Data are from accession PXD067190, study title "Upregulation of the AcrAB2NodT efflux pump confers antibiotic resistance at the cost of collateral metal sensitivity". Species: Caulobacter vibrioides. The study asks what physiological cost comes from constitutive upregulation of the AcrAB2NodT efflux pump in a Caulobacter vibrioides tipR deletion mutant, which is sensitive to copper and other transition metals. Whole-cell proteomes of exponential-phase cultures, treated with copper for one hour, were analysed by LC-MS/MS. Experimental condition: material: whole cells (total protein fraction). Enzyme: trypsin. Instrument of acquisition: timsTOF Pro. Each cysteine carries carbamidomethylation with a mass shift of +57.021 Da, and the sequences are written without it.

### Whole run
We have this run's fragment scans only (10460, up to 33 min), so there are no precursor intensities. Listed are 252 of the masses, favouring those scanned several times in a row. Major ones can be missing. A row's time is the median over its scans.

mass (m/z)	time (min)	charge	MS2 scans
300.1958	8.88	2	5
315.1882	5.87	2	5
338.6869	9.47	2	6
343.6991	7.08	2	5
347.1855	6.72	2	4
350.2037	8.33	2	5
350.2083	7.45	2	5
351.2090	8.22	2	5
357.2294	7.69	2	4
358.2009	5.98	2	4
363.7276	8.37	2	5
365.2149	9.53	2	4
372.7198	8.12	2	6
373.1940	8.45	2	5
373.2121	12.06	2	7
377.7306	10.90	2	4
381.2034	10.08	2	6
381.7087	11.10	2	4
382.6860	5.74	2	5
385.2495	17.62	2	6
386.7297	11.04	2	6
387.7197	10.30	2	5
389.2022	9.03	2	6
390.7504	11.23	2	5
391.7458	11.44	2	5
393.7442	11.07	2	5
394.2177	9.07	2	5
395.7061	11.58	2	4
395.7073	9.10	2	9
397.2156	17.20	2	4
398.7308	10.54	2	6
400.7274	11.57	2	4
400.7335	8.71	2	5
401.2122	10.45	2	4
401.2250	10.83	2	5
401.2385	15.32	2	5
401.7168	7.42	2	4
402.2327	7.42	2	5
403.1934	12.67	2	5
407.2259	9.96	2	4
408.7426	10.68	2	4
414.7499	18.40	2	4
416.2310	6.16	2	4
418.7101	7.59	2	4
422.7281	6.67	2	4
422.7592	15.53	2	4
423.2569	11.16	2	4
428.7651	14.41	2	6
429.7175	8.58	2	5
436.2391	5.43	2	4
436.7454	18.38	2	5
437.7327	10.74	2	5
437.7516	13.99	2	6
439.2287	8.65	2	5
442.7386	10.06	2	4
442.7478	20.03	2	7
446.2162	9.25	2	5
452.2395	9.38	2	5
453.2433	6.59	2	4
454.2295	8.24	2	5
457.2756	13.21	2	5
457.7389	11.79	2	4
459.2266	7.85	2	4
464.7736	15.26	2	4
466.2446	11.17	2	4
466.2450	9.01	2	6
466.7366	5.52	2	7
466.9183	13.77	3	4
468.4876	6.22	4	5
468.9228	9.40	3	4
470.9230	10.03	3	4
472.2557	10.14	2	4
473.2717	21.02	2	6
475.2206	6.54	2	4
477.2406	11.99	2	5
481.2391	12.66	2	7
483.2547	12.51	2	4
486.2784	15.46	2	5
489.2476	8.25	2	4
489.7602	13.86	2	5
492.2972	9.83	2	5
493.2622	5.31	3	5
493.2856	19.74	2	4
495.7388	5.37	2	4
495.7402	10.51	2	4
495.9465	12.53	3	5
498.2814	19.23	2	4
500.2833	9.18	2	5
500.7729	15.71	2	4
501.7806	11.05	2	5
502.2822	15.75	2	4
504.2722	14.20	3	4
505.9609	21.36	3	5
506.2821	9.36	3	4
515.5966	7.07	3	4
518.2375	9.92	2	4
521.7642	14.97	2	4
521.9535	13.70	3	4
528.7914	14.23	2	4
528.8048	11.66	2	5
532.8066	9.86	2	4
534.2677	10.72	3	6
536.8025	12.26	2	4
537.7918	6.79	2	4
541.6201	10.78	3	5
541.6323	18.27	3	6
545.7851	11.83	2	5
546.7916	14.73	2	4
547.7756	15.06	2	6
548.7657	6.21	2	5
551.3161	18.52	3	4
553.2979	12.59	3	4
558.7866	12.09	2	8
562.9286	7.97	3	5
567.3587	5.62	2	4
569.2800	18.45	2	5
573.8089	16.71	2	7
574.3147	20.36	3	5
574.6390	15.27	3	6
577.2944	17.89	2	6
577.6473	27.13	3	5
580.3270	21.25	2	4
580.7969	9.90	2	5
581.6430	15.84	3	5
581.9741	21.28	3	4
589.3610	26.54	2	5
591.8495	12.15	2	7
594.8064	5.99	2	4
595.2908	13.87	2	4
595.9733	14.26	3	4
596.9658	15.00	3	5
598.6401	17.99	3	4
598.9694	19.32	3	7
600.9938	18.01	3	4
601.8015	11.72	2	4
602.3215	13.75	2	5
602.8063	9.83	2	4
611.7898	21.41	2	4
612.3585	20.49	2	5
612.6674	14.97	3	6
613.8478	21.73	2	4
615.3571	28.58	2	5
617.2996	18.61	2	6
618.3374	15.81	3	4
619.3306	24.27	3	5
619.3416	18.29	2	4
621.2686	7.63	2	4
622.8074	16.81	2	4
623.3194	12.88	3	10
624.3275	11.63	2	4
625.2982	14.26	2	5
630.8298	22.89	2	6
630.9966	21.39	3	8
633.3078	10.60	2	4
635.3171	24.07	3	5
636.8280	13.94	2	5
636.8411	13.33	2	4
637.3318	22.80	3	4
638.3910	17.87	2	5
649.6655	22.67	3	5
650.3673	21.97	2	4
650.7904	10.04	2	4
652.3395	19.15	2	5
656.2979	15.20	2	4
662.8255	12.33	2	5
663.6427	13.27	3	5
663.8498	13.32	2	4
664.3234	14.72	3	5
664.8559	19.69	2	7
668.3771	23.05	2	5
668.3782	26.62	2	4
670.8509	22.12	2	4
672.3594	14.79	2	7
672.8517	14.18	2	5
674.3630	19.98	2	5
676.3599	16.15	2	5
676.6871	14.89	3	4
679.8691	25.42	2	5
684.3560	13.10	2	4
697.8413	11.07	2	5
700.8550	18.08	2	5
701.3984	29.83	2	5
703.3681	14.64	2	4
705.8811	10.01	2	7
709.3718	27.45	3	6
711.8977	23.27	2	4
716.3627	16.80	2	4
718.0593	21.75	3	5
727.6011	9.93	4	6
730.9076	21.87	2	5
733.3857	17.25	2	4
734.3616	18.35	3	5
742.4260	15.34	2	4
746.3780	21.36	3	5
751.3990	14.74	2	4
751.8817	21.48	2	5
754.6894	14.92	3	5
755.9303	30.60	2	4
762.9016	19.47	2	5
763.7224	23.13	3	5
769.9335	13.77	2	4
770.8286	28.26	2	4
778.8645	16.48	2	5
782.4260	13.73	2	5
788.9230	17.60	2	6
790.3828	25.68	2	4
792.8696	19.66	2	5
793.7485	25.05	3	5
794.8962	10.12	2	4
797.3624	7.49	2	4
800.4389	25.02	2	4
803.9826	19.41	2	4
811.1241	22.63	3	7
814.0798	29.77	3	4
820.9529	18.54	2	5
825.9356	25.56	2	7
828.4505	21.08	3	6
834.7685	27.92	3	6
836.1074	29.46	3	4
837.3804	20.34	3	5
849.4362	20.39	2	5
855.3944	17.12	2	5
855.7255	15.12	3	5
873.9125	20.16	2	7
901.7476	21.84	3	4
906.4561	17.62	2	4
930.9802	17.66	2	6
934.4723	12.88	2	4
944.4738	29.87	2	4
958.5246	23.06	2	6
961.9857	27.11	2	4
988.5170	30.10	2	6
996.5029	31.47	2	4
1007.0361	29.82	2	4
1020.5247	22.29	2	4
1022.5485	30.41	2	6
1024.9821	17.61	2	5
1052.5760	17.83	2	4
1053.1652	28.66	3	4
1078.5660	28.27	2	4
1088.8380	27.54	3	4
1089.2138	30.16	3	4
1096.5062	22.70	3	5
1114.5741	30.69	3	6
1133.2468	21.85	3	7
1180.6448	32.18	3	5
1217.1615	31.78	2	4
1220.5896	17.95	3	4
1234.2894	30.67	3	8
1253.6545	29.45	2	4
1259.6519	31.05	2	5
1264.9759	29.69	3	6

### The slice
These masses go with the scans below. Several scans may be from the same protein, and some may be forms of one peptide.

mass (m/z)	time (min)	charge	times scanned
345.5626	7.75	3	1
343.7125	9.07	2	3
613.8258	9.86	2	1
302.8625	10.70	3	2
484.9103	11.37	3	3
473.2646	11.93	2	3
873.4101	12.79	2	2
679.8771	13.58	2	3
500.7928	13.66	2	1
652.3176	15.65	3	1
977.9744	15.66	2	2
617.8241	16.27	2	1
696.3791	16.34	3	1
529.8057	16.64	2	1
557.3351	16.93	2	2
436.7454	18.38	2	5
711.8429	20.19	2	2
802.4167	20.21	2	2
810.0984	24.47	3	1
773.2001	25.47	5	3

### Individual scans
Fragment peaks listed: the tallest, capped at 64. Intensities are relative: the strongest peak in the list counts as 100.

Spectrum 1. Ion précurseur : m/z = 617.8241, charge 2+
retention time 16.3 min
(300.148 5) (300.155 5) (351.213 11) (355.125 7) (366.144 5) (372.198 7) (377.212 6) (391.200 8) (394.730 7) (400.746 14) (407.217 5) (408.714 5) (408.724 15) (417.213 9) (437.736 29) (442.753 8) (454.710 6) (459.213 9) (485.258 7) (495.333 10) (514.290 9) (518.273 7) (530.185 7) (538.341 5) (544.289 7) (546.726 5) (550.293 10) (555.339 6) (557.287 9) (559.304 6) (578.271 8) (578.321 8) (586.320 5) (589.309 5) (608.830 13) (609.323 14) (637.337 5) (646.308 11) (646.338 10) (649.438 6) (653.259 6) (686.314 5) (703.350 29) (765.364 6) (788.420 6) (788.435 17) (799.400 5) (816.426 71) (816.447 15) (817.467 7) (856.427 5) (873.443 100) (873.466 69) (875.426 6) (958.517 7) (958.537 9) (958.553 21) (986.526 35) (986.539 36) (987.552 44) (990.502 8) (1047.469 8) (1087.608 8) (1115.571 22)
Best candidate: RPYTQGLGLET
Match probability: 99%
Source protein: Dihydrolipoyl dehydrogenase (CC_0342, Q9AB89)
Assignments: 300.155 [internal GLE], 408.724 [b7^2], 485.258 [b9-NH3^2], 514.290 [y5-H2O], 518.273 [b4], 589.309 [y6], 608.830 [precursor-H2O^2], 609.323 [precursor-NH3^2], 646.338 [b5], 686.314 [b6-NH3], 703.350 [b6], 788.435 [a7], 799.400 [b7-NH3], 816.426 [b7], 856.427 [b8-NH3], 873.466 [b8], 986.539 [b9], 1115.571 [b10]

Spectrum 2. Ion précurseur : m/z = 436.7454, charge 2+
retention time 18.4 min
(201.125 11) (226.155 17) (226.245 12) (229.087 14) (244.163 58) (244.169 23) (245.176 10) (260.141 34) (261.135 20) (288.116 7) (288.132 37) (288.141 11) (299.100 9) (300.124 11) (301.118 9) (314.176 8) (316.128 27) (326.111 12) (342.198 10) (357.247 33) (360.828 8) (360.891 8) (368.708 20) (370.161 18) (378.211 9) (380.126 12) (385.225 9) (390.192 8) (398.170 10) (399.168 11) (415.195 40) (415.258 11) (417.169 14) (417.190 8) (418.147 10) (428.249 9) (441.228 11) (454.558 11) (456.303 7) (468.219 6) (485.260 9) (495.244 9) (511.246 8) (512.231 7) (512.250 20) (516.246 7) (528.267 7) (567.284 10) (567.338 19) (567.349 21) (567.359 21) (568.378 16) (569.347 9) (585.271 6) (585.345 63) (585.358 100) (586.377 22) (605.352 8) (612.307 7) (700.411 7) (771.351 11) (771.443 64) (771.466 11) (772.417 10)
Best candidate: TWEVLPK
Match probability: 98%
Source protein: Small ribosomal subunit protein uS17 (rpsQ, Q9A8U4)
Assignments: 226.155 [y2-H2O], 244.163 [y2], 260.141 [a2], 288.132 [b2], 342.198 [internal EVL], 357.247 [y3], 399.168 [b3-H2O], 415.195 [internal WEV], 417.169 [b3], 516.246 [b4], 567.349 [y5-H2O], 585.358 [y5], 771.443 [y6]

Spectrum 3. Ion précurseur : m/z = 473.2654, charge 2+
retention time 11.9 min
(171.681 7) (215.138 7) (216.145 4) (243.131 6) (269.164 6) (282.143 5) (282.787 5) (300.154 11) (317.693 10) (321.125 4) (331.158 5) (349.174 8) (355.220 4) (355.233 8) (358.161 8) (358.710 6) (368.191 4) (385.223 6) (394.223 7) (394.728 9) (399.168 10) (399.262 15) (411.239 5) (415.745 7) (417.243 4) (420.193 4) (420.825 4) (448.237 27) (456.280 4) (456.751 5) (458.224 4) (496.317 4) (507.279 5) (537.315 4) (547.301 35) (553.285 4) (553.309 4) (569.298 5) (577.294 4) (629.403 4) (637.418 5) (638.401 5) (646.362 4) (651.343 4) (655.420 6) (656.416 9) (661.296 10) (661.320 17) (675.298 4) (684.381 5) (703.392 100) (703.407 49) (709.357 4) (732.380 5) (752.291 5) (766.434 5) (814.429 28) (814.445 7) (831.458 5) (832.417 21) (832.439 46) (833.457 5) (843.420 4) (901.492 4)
Best candidate: LEGVVVSDK
Match probability: 99%
Source protein: Small ribosomal subunit protein uS17 (rpsQ, Q9A8U4)
Assignments: 215.138 [a2], 243.131 [b2], 282.143 [b3-H2O], 300.154 [b3], 331.158 [y3-H2O], 349.174 [y3], 355.233 [internal GVVV], 448.237 [y4], 547.301 [y5], 646.362 [y6], 684.381 [b7], 703.392 [y7], 814.429 [y8-H2O], 832.439 [y8]

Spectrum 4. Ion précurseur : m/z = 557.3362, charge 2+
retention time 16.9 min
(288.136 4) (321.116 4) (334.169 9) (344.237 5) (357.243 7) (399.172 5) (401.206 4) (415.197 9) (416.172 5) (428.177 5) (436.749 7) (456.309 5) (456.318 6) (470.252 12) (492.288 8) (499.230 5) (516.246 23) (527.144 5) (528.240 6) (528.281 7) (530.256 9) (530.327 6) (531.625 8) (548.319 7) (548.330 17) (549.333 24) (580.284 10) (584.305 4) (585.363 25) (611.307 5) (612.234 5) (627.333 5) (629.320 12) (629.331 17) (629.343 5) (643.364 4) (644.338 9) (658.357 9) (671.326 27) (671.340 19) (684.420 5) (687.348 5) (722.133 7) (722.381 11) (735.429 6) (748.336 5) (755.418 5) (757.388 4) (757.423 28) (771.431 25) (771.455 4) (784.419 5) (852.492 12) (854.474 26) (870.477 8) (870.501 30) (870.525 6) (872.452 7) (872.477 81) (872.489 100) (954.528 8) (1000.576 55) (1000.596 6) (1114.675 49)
Compared with scan 2, this peptide measures about 241.18 Da heavier. The peaks in common include scan 2's y3, y5 and y6. Shifted by that mass: that scan's b3 to 658.357 (b5 here), b4 to 757.423 (b6 here).
Best candidate: LKTWEVLPK
Match probability: 99%
Source protein: Small ribosomal subunit protein uS17 (rpsQ, Q9A8U4)
Assignments: 288.136 [internal TW], 357.243 [y3], 415.197 [internal WEV], 436.749 [y7^2], 456.318 [y4], 492.288 [y8-NH3^2], 516.246 [internal TWEV], 528.281 [internal WEVL], 548.330 [precursor-H2O^2], 585.363 [y5], 658.357 [b5], 757.423 [b6], 771.431 [y6], 852.492 [b7-H2O], 854.474 [y7-H2O], 870.501 [b7], 872.489 [y7], 1000.576 [y8]

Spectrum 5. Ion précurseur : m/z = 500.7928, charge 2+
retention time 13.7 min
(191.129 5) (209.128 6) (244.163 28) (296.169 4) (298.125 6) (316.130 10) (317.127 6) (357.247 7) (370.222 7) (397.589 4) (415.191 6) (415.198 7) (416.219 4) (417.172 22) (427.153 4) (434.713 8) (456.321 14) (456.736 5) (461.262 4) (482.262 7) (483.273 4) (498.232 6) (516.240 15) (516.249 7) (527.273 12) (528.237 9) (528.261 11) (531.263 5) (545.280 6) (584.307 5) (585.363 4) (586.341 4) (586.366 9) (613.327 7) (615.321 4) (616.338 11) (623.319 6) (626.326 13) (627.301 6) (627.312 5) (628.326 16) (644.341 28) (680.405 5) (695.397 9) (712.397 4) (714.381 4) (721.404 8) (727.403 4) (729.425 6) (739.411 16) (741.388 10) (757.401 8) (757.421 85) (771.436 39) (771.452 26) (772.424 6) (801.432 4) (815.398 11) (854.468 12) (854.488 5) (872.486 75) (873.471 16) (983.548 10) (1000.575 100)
Relative to scan 4, this peptide measures about 113.09 Da lighter. Shared peaks include that scan's y3, y4, y5, y6 and y7. Shifted by that mass: scan 4's b5 to 545.280 (b4 here), b6 to 644.341 (b5 here), b7 to 757.421 (b6 here).
Best candidate: KTWEVLPK
Match probability: 99%
Source protein: Small ribosomal subunit protein uS17 (rpsQ, Q9A8U4)
Assignments: 244.163 [y2], 316.130 [internal WE], 357.247 [y3], 415.198 [internal WEV], 456.321 [y4], 516.240 [internal TWEV], 528.237 [b4-NH3], 545.280 [b4], 585.363 [y5], 626.326 [b5-H2O], 627.312 [b5-NH3], 644.341 [b5], 729.425 [a6], 739.411 [b6-H2O], 757.421 [b6], 771.436 [y6], 854.468 [b7], 872.486 [y7], 1000.575 [precursor]

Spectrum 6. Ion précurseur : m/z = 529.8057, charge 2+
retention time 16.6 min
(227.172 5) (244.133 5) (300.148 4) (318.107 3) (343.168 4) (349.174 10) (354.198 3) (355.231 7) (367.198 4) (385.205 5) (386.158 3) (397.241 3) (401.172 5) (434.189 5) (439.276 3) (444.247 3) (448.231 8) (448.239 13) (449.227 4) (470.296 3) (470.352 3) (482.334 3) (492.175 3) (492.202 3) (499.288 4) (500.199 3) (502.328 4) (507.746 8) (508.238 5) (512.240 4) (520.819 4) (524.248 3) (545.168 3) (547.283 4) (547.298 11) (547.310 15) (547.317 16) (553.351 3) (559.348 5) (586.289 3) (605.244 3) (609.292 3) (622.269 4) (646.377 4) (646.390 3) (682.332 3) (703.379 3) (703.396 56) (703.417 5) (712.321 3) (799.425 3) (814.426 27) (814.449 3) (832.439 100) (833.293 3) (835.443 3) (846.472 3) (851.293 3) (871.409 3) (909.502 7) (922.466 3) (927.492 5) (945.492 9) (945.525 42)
Relative to scan 3, the neutral mass is about 113.08 Da heavier. Shared peaks include scan 3's y3, y4, y5, y6, y7 and y8.
Best candidate: ILEGVVVSDK
Match probability: 99%
Source protein: Small ribosomal subunit protein uS17 (rpsQ, Q9A8U4)
Assignments: 227.172 [b2], 244.133 [y2-H2O], 349.174 [y3], 355.231 [internal GVVV], 385.205 [internal EGVV], 448.239 [y4], 547.310 [y5], 646.377 [y6], 703.396 [y7], 814.426 [y8-H2O], 832.439 [y8], 945.525 [y9]

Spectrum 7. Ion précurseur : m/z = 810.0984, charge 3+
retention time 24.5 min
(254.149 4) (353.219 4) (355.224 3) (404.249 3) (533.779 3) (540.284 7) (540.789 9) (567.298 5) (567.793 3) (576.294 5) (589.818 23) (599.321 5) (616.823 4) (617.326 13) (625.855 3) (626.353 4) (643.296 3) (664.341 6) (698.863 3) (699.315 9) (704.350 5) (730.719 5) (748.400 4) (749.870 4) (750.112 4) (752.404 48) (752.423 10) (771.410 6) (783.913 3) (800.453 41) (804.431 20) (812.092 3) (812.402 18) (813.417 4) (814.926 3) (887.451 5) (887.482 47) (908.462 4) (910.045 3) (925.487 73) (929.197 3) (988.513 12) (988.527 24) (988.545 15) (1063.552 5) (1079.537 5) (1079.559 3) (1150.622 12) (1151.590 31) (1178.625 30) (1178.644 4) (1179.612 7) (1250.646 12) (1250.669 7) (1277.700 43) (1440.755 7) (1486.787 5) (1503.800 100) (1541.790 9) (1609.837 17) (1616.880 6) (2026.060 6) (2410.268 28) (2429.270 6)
Best candidate: AGHVNYGIIPGVVYTSPEVATVGK
Match probability: 99%
Source protein: Dihydrolipoyl dehydrogenase (CC_0342, Q9AB89)
Assignments: 254.149 [internal PGV], 353.219 [internal PGVV], 404.249 [y4], 540.284 [b11^2], 540.789 [b11^2 iso1], 567.298 [y11-H2O^2], 567.793 [y11-NH3^2], 576.294 [y11^2], 589.818 [b12^2], 616.823 [y12-H2O^2], 617.326 [y12-NH3^2], 699.315 [b7], 752.404 [y15^2], 771.410 [b15^2], 800.453 [y8], 804.431 [precursor-NH3^3], 812.402 [b8], 814.926 [b16^2], 887.482 [y9], 908.462 [b9-NH3], 925.487 [b9], 988.527 [y10], 1063.552 [b21^2], 1079.559 [b11], 1150.622 [y22^2], 1151.590 [y11], 1178.625 [b12], 1250.669 [y12], 1277.700 [b13], 1440.755 [b14], 1486.787 [y15-NH3], 1503.800 [y15], 1541.790 [b15], 1616.880 [y16]

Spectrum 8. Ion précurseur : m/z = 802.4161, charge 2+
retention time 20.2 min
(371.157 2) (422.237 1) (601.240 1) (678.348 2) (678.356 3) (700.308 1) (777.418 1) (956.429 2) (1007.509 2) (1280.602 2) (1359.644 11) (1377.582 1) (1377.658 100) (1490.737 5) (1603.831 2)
Best candidate: ILPGTDTEVANAFQK
Match probability: 99%
Source protein: Dihydrolipoyl dehydrogenase (CC_0342, Q9AB89)
Assignments: 422.237 [y3], 601.240 [internal PGTDTE], 678.356 [y6], 777.418 [y7], 1007.509 [y9], 1280.602 [y12], 1359.644 [y13-H2O], 1377.658 [y13], 1490.737 [y14], 1603.831 [precursor]

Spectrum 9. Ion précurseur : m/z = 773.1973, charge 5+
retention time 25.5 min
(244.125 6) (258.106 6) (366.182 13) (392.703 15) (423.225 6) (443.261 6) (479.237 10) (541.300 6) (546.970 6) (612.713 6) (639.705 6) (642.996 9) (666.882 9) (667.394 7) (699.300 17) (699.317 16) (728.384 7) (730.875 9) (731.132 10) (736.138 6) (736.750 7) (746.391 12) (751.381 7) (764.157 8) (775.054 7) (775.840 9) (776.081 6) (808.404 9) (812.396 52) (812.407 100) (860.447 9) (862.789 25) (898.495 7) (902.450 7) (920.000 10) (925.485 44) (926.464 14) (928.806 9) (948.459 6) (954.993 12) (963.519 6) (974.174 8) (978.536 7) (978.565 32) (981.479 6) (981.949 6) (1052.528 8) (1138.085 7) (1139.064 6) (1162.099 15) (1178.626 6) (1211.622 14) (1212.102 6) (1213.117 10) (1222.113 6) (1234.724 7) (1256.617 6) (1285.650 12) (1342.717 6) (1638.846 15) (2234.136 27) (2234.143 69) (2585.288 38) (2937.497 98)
Relative to scan 7, the neutral mass is about 1433.68 Da heavier. The peaks in common include that scan's b7, b8, b9 and b12. Shifted by that mass: scan 7's y8 to 2234.143 (y21 here), y11 to 2585.288 (y24 here), y15 to 2937.497 (y28 here).
Best candidate: AGHVNYGIIPGVVYTSPEVATVGKTEDELKAEGVAYK
Match probability: 90%
Source protein: Dihydrolipoyl dehydrogenase (CC_0342, Q9AB89)
Assignments: 258.106 [internal AEG], 479.237 [b5], 699.317 [b7], 812.407 [b8], 860.447 [y16-NH3^2], 925.485 [b9], 954.993 [y18^2], 978.565 [y9], 1178.626 [b12], 1211.622 [y23^2], 2234.143 [y21], 2585.288 [y24], 2937.497 [y28]

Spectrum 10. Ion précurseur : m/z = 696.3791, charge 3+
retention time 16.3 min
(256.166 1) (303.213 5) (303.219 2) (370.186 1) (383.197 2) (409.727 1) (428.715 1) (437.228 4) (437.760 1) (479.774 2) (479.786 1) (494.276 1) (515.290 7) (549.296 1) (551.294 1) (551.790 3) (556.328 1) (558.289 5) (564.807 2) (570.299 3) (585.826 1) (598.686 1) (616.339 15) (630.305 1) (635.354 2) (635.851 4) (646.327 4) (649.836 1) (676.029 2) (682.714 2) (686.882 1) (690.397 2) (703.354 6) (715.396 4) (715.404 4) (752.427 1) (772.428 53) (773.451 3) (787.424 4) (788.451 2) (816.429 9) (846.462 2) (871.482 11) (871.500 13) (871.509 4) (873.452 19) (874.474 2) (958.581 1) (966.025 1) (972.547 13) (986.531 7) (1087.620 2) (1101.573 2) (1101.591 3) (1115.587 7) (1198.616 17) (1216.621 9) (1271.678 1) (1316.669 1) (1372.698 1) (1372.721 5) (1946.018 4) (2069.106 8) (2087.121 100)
Relative to scan 1, this peptide measures about 852.48 Da heavier. Shared peaks include scan 1's b5, b6, b7, b8, b9 and b10.
Best candidate: RPYTQGLGLETVGVTPDKR
Match probability: 99%
Source protein: Dihydrolipoyl dehydrogenase (CC_0342, Q9AB89)
Assignments: 256.166 [internal VGV], 303.213 [y2], 428.715 [b8-NH3^2], 437.228 [b8^2], 515.290 [y4], 549.296 [b10-H2O^2], 551.294 [y10^2], 558.289 [b10^2], 616.339 [y5], 646.327 [b5], 649.836 [b12-NH3^2], 703.354 [b6], 715.404 [y6], 772.428 [y7], 816.429 [b7], 871.500 [y8], 873.452 [b8], 966.025 [y18^2], 972.547 [y9], 986.531 [b9], 1101.591 [y10], 1115.587 [b10], 1198.616 [b11-H2O], 1216.621 [b11], 1271.678 [y12], 1372.721 [b13], 2087.121 [precursor]

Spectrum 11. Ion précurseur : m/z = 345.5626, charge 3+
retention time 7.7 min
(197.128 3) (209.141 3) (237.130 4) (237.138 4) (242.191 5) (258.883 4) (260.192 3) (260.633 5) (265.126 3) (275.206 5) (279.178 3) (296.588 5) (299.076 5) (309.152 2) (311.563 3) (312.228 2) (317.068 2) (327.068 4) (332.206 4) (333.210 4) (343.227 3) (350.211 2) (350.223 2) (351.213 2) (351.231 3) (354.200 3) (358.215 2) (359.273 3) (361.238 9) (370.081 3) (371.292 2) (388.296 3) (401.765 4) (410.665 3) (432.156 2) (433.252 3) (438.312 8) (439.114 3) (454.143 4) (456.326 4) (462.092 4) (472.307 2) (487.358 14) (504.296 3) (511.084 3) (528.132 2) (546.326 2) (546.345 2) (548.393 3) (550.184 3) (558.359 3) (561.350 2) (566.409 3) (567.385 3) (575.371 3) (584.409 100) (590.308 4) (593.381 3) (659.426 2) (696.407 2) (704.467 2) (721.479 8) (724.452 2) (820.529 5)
Best candidate: TIVHPVLKK
Match probability: 99%
Source protein: Small ribosomal subunit protein uS17 (rpsQ, Q9A8U4)
Assignments: 197.128 [b2-H2O], 275.206 [y2], 361.238 [y6^2], 433.252 [b4-H2O], 487.358 [y4], 567.385 [y5-NH3], 584.409 [y5], 820.529 [y7]

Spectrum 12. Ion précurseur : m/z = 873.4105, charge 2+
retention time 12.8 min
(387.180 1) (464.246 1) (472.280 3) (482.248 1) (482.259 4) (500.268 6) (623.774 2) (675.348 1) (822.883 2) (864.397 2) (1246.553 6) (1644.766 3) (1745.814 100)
Best candidate: TPSTIPEESETGVEGGR
Match probability: 90%
Source protein: Transcriptional regulator, LacI family (CC_1489, Q9A875)
Assignments: 387.180 [b4], 482.259 [b5-H2O], 500.268 [b5], 623.774 [y12^2], 675.348 [y7], 822.883 [y16^2], 864.397 [precursor-H2O^2], 1246.553 [y12], 1644.766 [y16], 1745.814 [precursor]

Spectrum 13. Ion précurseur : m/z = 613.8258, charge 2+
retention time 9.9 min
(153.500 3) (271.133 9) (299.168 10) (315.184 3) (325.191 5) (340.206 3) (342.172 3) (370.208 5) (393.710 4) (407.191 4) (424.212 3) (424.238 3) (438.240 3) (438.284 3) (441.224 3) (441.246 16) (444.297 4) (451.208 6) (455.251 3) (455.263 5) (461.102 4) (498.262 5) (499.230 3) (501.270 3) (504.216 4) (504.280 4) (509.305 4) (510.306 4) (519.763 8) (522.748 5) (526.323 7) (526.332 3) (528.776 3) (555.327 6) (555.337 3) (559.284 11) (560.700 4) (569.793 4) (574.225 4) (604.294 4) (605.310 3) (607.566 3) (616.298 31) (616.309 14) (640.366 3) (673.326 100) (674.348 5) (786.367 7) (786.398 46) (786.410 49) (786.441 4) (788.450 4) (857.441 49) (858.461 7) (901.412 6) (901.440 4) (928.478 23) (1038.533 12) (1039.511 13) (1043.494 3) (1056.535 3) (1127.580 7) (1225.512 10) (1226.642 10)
Best candidate: VAQAALGGPESAR
Match probability: 99%
Source protein: Propionyl-CoA carboxylase, beta subunit, putative (CC_2170, Q9A6C4)
Assignments: 299.168 [b3], 370.208 [b4], 393.710 [y8^2], 441.246 [b5], 519.763 [y11-H2O^2], 528.776 [y11^2], 559.284 [y5], 605.310 [precursor-NH3^2], 616.309 [y6], 673.326 [y7], 786.410 [y8], 857.441 [y9], 928.478 [y10], 1038.533 [y11-H2O], 1039.511 [y11-NH3], 1056.535 [y11], 1127.580 [y12], 1226.642 [precursor]

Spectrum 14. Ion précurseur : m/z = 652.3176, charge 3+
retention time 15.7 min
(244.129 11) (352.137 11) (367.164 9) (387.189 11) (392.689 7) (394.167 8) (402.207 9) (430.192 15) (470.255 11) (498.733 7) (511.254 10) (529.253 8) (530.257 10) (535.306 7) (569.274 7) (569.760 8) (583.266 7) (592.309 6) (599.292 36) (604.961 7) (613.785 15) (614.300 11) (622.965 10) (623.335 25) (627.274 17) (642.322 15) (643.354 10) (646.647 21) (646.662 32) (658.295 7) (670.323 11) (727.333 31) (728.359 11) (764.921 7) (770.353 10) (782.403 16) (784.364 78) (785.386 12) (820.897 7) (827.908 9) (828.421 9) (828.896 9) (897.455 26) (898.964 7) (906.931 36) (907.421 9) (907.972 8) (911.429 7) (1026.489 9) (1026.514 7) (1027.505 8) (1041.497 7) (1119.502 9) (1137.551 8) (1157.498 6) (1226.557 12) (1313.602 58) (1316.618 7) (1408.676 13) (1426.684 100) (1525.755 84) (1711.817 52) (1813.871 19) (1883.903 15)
Best candidate: AATGEVISAEELGGAETHGR
Match probability: 99%
Source protein: Propionyl-CoA carboxylase, beta subunit, putative (CC_2170, Q9A6C4)
Assignments: 244.129 [b3], 387.189 [internal TGEV], 392.689 [y8^2], 430.192 [b5], 470.255 [y4], 511.254 [b6-H2O], 529.253 [b6], 569.274 [y11-H2O^2], 569.760 [y11-NH3^2], 599.292 [y5], 604.961 [y18^3], 613.785 [y12^2], 646.647 [precursor-NH3^3], 670.323 [y6], 782.403 [b9-H2O], 784.364 [y8], 827.908 [y16^2], 897.455 [y9], 906.931 [y18^2], 911.429 [b10-H2O], 1026.489 [y10], 1137.551 [y11-H2O], 1226.557 [y12], 1313.602 [y13], 1408.676 [y14-H2O], 1426.684 [y14], 1525.755 [y15], 1711.817 [y17], 1883.903 [y19]

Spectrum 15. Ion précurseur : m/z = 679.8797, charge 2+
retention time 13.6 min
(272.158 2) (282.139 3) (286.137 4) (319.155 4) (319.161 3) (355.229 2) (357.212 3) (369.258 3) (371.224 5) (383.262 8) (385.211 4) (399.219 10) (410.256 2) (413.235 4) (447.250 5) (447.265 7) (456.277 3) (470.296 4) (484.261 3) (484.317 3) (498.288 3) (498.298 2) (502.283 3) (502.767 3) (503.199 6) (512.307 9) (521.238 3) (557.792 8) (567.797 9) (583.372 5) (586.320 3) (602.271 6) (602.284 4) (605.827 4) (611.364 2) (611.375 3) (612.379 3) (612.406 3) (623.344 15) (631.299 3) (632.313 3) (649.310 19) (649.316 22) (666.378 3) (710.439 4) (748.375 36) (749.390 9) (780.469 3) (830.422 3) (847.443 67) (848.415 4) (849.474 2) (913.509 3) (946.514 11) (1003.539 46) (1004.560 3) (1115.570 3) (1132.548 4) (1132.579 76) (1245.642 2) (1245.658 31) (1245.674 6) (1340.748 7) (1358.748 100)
Relative to scan 6, this peptide measures about 300.15 Da heavier. Moved by the same mass: that scan's y3 to 649.316 (y6 here), y4 to 748.375 (y7 here), y5 to 847.443 (y8 here), y6 to 946.514 (y9 here), y7 to 1003.539 (y10 here).
Best candidate: ILEGVVVSDKGDK
Match probability: 99%
Source protein: Small ribosomal subunit protein uS17 (rpsQ, Q9A8U4)
Assignments: 286.137 [internal EGV], 319.161 [y3], 413.235 [b4], 447.250 [y4], 502.283 [y10^2], 512.307 [b5], 557.792 [y11-H2O^2], 611.375 [b6], 623.344 [y12^2], 631.299 [y6-H2O], 649.316 [y6], 710.439 [b7], 748.375 [y7], 830.422 [y8-NH3], 847.443 [y8], 946.514 [y9], 1003.539 [y10], 1115.570 [y11-NH3], 1132.579 [y11], 1245.674 [y12], 1358.748 [precursor]

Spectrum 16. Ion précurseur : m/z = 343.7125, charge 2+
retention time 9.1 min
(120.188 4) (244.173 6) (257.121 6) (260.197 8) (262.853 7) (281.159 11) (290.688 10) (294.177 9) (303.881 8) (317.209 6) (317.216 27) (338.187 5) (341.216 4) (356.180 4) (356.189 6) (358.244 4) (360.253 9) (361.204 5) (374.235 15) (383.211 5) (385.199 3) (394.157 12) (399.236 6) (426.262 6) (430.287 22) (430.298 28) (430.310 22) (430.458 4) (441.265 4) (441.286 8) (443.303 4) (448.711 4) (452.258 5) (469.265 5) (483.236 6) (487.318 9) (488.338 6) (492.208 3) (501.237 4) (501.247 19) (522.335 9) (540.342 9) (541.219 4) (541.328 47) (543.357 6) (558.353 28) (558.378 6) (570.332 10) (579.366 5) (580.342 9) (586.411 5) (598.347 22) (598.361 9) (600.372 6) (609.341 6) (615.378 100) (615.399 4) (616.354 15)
Best candidate: AGQLGLK
Match probability: 98%
Source protein: Dihydrolipoyl dehydrogenase (CC_0342, Q9AB89)
Assignments: 257.121 [b3], 260.197 [y2], 317.216 [y3], 356.189 [internal GQLG], 430.298 [y4], 541.328 [y5-NH3], 558.353 [y5], 598.361 [y6-NH3], 615.378 [y6]

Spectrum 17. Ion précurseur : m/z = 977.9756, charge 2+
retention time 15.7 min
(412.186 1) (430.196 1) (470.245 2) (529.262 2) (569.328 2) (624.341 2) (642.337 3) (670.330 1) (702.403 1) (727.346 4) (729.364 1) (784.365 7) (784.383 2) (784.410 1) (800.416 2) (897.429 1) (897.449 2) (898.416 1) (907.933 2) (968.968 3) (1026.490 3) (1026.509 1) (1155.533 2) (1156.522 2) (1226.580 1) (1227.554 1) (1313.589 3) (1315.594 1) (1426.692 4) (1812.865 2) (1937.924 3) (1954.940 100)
The same neutral mass as scan 14, at another charge and at about the same time. The peaks in common include that scan's y4, y6, y8, y9, y10, y12, y13 and y14.
Best candidate: AATGEVISAEELGGAETHGR
Match probability: 99%
Source protein: Propionyl-CoA carboxylase, beta subunit, putative (CC_2170, Q9A6C4)
Assignments: 412.186 [b5-H2O], 430.196 [b5], 470.245 [y4], 529.262 [b6], 624.341 [b7-H2O], 642.337 [b7], 670.330 [y6], 727.346 [y7], 729.364 [b8], 784.365 [y8], 800.416 [b9], 897.449 [y9], 898.416 [y18-NH3^2], 968.968 [precursor-H2O^2], 1026.490 [y10], 1155.533 [y11], 1226.580 [y12], 1313.589 [y13], 1426.692 [y14], 1812.865 [y18], 1954.940 [precursor]

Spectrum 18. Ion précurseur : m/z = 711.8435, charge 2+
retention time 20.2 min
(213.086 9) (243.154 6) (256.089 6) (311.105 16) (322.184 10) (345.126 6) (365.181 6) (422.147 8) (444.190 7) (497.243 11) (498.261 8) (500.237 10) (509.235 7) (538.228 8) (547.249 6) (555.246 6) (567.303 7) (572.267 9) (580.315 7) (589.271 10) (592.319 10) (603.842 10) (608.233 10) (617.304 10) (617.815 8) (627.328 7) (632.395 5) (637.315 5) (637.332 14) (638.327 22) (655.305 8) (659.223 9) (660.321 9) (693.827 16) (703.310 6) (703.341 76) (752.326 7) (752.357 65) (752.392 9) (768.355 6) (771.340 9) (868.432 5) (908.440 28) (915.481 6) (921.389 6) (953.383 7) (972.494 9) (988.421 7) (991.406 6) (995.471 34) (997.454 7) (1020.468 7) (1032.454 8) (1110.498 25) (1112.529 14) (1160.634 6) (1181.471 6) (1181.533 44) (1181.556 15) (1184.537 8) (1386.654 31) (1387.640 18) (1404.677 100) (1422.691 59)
Best candidate: QIADSGVDDSIFR
Match probability: 99%
Source protein: Signal recognition particle protein (ffh, Q9A2B3)
Assignments: 322.184 [y2], 497.243 [b5-H2O], 547.249 [y10-NH3^2], 555.246 [b6-NH3], 572.267 [b6], 637.332 [y5], 703.341 [precursor-NH3^2], 752.357 [y6], 768.355 [b8-H2O], 908.440 [y8], 988.421 [b10], 995.471 [y9], 1110.498 [y10], 1181.533 [y11]

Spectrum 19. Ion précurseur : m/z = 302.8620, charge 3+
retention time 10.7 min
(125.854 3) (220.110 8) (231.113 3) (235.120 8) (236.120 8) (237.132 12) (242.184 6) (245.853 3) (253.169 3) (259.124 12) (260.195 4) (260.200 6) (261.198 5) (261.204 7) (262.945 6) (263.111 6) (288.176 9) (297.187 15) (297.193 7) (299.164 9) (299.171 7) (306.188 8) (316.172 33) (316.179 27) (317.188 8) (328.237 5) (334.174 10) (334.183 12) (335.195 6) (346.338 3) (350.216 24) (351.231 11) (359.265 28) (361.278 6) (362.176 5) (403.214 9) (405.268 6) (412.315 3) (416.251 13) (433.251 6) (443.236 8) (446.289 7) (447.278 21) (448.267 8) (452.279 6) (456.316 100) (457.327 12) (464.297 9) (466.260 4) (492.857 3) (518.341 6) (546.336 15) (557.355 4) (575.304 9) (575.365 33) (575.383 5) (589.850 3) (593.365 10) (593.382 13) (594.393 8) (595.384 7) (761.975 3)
Against scan 11, this peptide measures about 128.10 Da lighter. Moved by the same mass, divided by the ion's charge: scan 11's y4 to 359.265 (y3 here), y5 to 456.316 (y4 here), y6^2 to 297.193 (y5^2 here).
Best candidate: TIVHPVLK
Match probability: 95%
Source protein: Small ribosomal subunit protein uS17 (rpsQ, Q9A8U4)
Assignments: 242.184 [y2-H2O], 260.195 [y2], 297.187 [precursor-NH3^3], 297.193 [y5^2], 350.216 [internal IVH], 359.265 [y3], 433.251 [b4-H2O], 456.316 [y4], 593.382 [y5]

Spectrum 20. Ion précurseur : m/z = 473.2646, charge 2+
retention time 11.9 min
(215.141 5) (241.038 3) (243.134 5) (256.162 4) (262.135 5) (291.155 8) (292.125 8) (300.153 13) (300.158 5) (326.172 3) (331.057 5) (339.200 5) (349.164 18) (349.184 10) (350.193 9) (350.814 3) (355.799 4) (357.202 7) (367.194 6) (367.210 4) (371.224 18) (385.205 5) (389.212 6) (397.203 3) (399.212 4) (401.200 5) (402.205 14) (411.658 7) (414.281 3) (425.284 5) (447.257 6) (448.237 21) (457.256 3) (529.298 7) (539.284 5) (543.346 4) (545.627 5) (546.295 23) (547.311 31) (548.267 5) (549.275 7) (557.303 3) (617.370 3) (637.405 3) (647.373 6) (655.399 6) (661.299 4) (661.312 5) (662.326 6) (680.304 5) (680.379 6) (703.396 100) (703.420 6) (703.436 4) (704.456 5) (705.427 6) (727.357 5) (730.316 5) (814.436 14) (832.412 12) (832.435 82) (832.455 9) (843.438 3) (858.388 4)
The same precursor as scan 3 and at about the same time. The peaks in common include that scan's b2, b3, y3, y4, y5, y7 and y8.
Best candidate: LEGVVVSDK
Match probability: 99%
Source protein: Small ribosomal subunit protein uS17 (rpsQ, Q9A8U4)
Assignments: 215.141 [a2], 243.134 [b2], 256.162 [internal GVV], 262.135 [y2], 300.153 [b3], 349.164 [y3], 385.205 [internal EGVV], 401.200 [internal VVSD], 448.237 [y4], 529.298 [y5-H2O], 547.311 [y5], 703.396 [y7], 814.436 [y8-H2O], 832.435 [y8]

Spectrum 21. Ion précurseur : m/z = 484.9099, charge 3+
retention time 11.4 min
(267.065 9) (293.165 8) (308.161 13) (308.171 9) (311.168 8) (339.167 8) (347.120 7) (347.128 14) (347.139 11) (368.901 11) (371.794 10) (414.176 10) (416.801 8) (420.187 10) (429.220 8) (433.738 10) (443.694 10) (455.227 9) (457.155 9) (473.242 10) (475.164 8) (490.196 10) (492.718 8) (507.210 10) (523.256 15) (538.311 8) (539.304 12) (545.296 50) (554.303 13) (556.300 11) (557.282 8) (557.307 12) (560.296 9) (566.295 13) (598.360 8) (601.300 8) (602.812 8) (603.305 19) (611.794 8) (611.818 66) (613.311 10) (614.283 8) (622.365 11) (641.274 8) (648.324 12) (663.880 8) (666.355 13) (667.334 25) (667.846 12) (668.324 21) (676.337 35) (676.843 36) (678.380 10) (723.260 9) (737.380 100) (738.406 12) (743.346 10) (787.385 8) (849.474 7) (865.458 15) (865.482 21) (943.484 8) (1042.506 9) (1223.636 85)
Best candidate: TEDELKAEGVAYK
Match probability: 99%
Source protein: Dihydrolipoyl dehydrogenase (CC_0342, Q9AB89)
Assignments: 457.155 [b4-H2O], 475.164 [b4], 545.296 [y10-H2O^2], 554.303 [y10^2], 602.812 [y11-H2O^2], 603.305 [y11-NH3^2], 611.818 [y11^2], 648.324 [y6-H2O], 666.355 [y6], 667.334 [y12-H2O^2], 676.337 [y12^2], 676.843 [y12^2 iso1], 737.380 [y7], 787.385 [b7], 865.482 [y8]

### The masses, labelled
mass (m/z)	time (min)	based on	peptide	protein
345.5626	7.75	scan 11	TIVHPVLKK	rpsQ
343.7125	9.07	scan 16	AGQLGLK	Dihydrolipoyl dehydrogenase (Q9AB89)
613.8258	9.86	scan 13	VAQAALGGPESAR	Propionyl-CoA carboxylase, beta subunit, putative (Q9A6C4)
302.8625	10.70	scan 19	TIVHPVLK	rpsQ
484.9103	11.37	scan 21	TEDELKAEGVAYK	Dihydrolipoyl dehydrogenase (Q9AB89)
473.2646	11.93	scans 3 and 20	LEGVVVSDK	rpsQ
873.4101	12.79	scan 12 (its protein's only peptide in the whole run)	TPSTIPEESETGVEGGR	Transcriptional regulator, LacI family (Q9A875) (rests on one peptide)
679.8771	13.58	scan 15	ILEGVVVSDKGDK	rpsQ
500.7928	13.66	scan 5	KTWEVLPK	rpsQ
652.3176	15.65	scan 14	AATGEVISAEELGGAETHGR	Propionyl-CoA carboxylase, beta subunit, putative (Q9A6C4)
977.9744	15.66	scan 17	AATGEVISAEELGGAETHGR	Propionyl-CoA carboxylase, beta subunit, putative (Q9A6C4)
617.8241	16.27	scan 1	RPYTQGLGLET	Dihydrolipoyl dehydrogenase (Q9AB89)
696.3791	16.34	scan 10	RPYTQGLGLETVGVTPDKR	Dihydrolipoyl dehydrogenase (Q9AB89)
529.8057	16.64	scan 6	ILEGVVVSDK	rpsQ
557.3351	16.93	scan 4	LKTWEVLPK	rpsQ
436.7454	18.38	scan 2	TWEVLPK	rpsQ
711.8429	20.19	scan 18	QIADSGVDDSIFR	ffh
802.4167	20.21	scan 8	ILPGTDTEVANAFQK	Dihydrolipoyl dehydrogenase (Q9AB89)
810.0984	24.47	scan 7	AGHVNYGIIPGVVYTSPEVATVGK	Dihydrolipoyl dehydrogenase (Q9AB89)
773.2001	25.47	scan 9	AGHVNYGIIPGVVYTSPEVATVGKTEDELKAEGVAYK	Dihydrolipoyl dehydrogenase (Q9AB89)

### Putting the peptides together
- Scans 1, 7, 8, 9, 10, 16 and 21: 7 peptides of Dihydrolipoyl dehydrogenase (CC_0342, Q9AB89). These scans cover residues 31-37, 218-232, 284-302 and 348-384 of its 475 residues.
- Scans 2, 3, 4, 5, 6, 11, 15, 19 and 20: 8 peptides of Small ribosomal subunit protein uS17 (rpsQ, Q9A8U4). These scans cover residues 5-17, 26-34 and 68-76 of its 79 residues.
- Scans 13, 14 and 17: 2 peptides of Propionyl-CoA carboxylase, beta subunit, putative (CC_2170, Q9A6C4). These scans cover residues 33-45 and 221-240 of its 530 residues.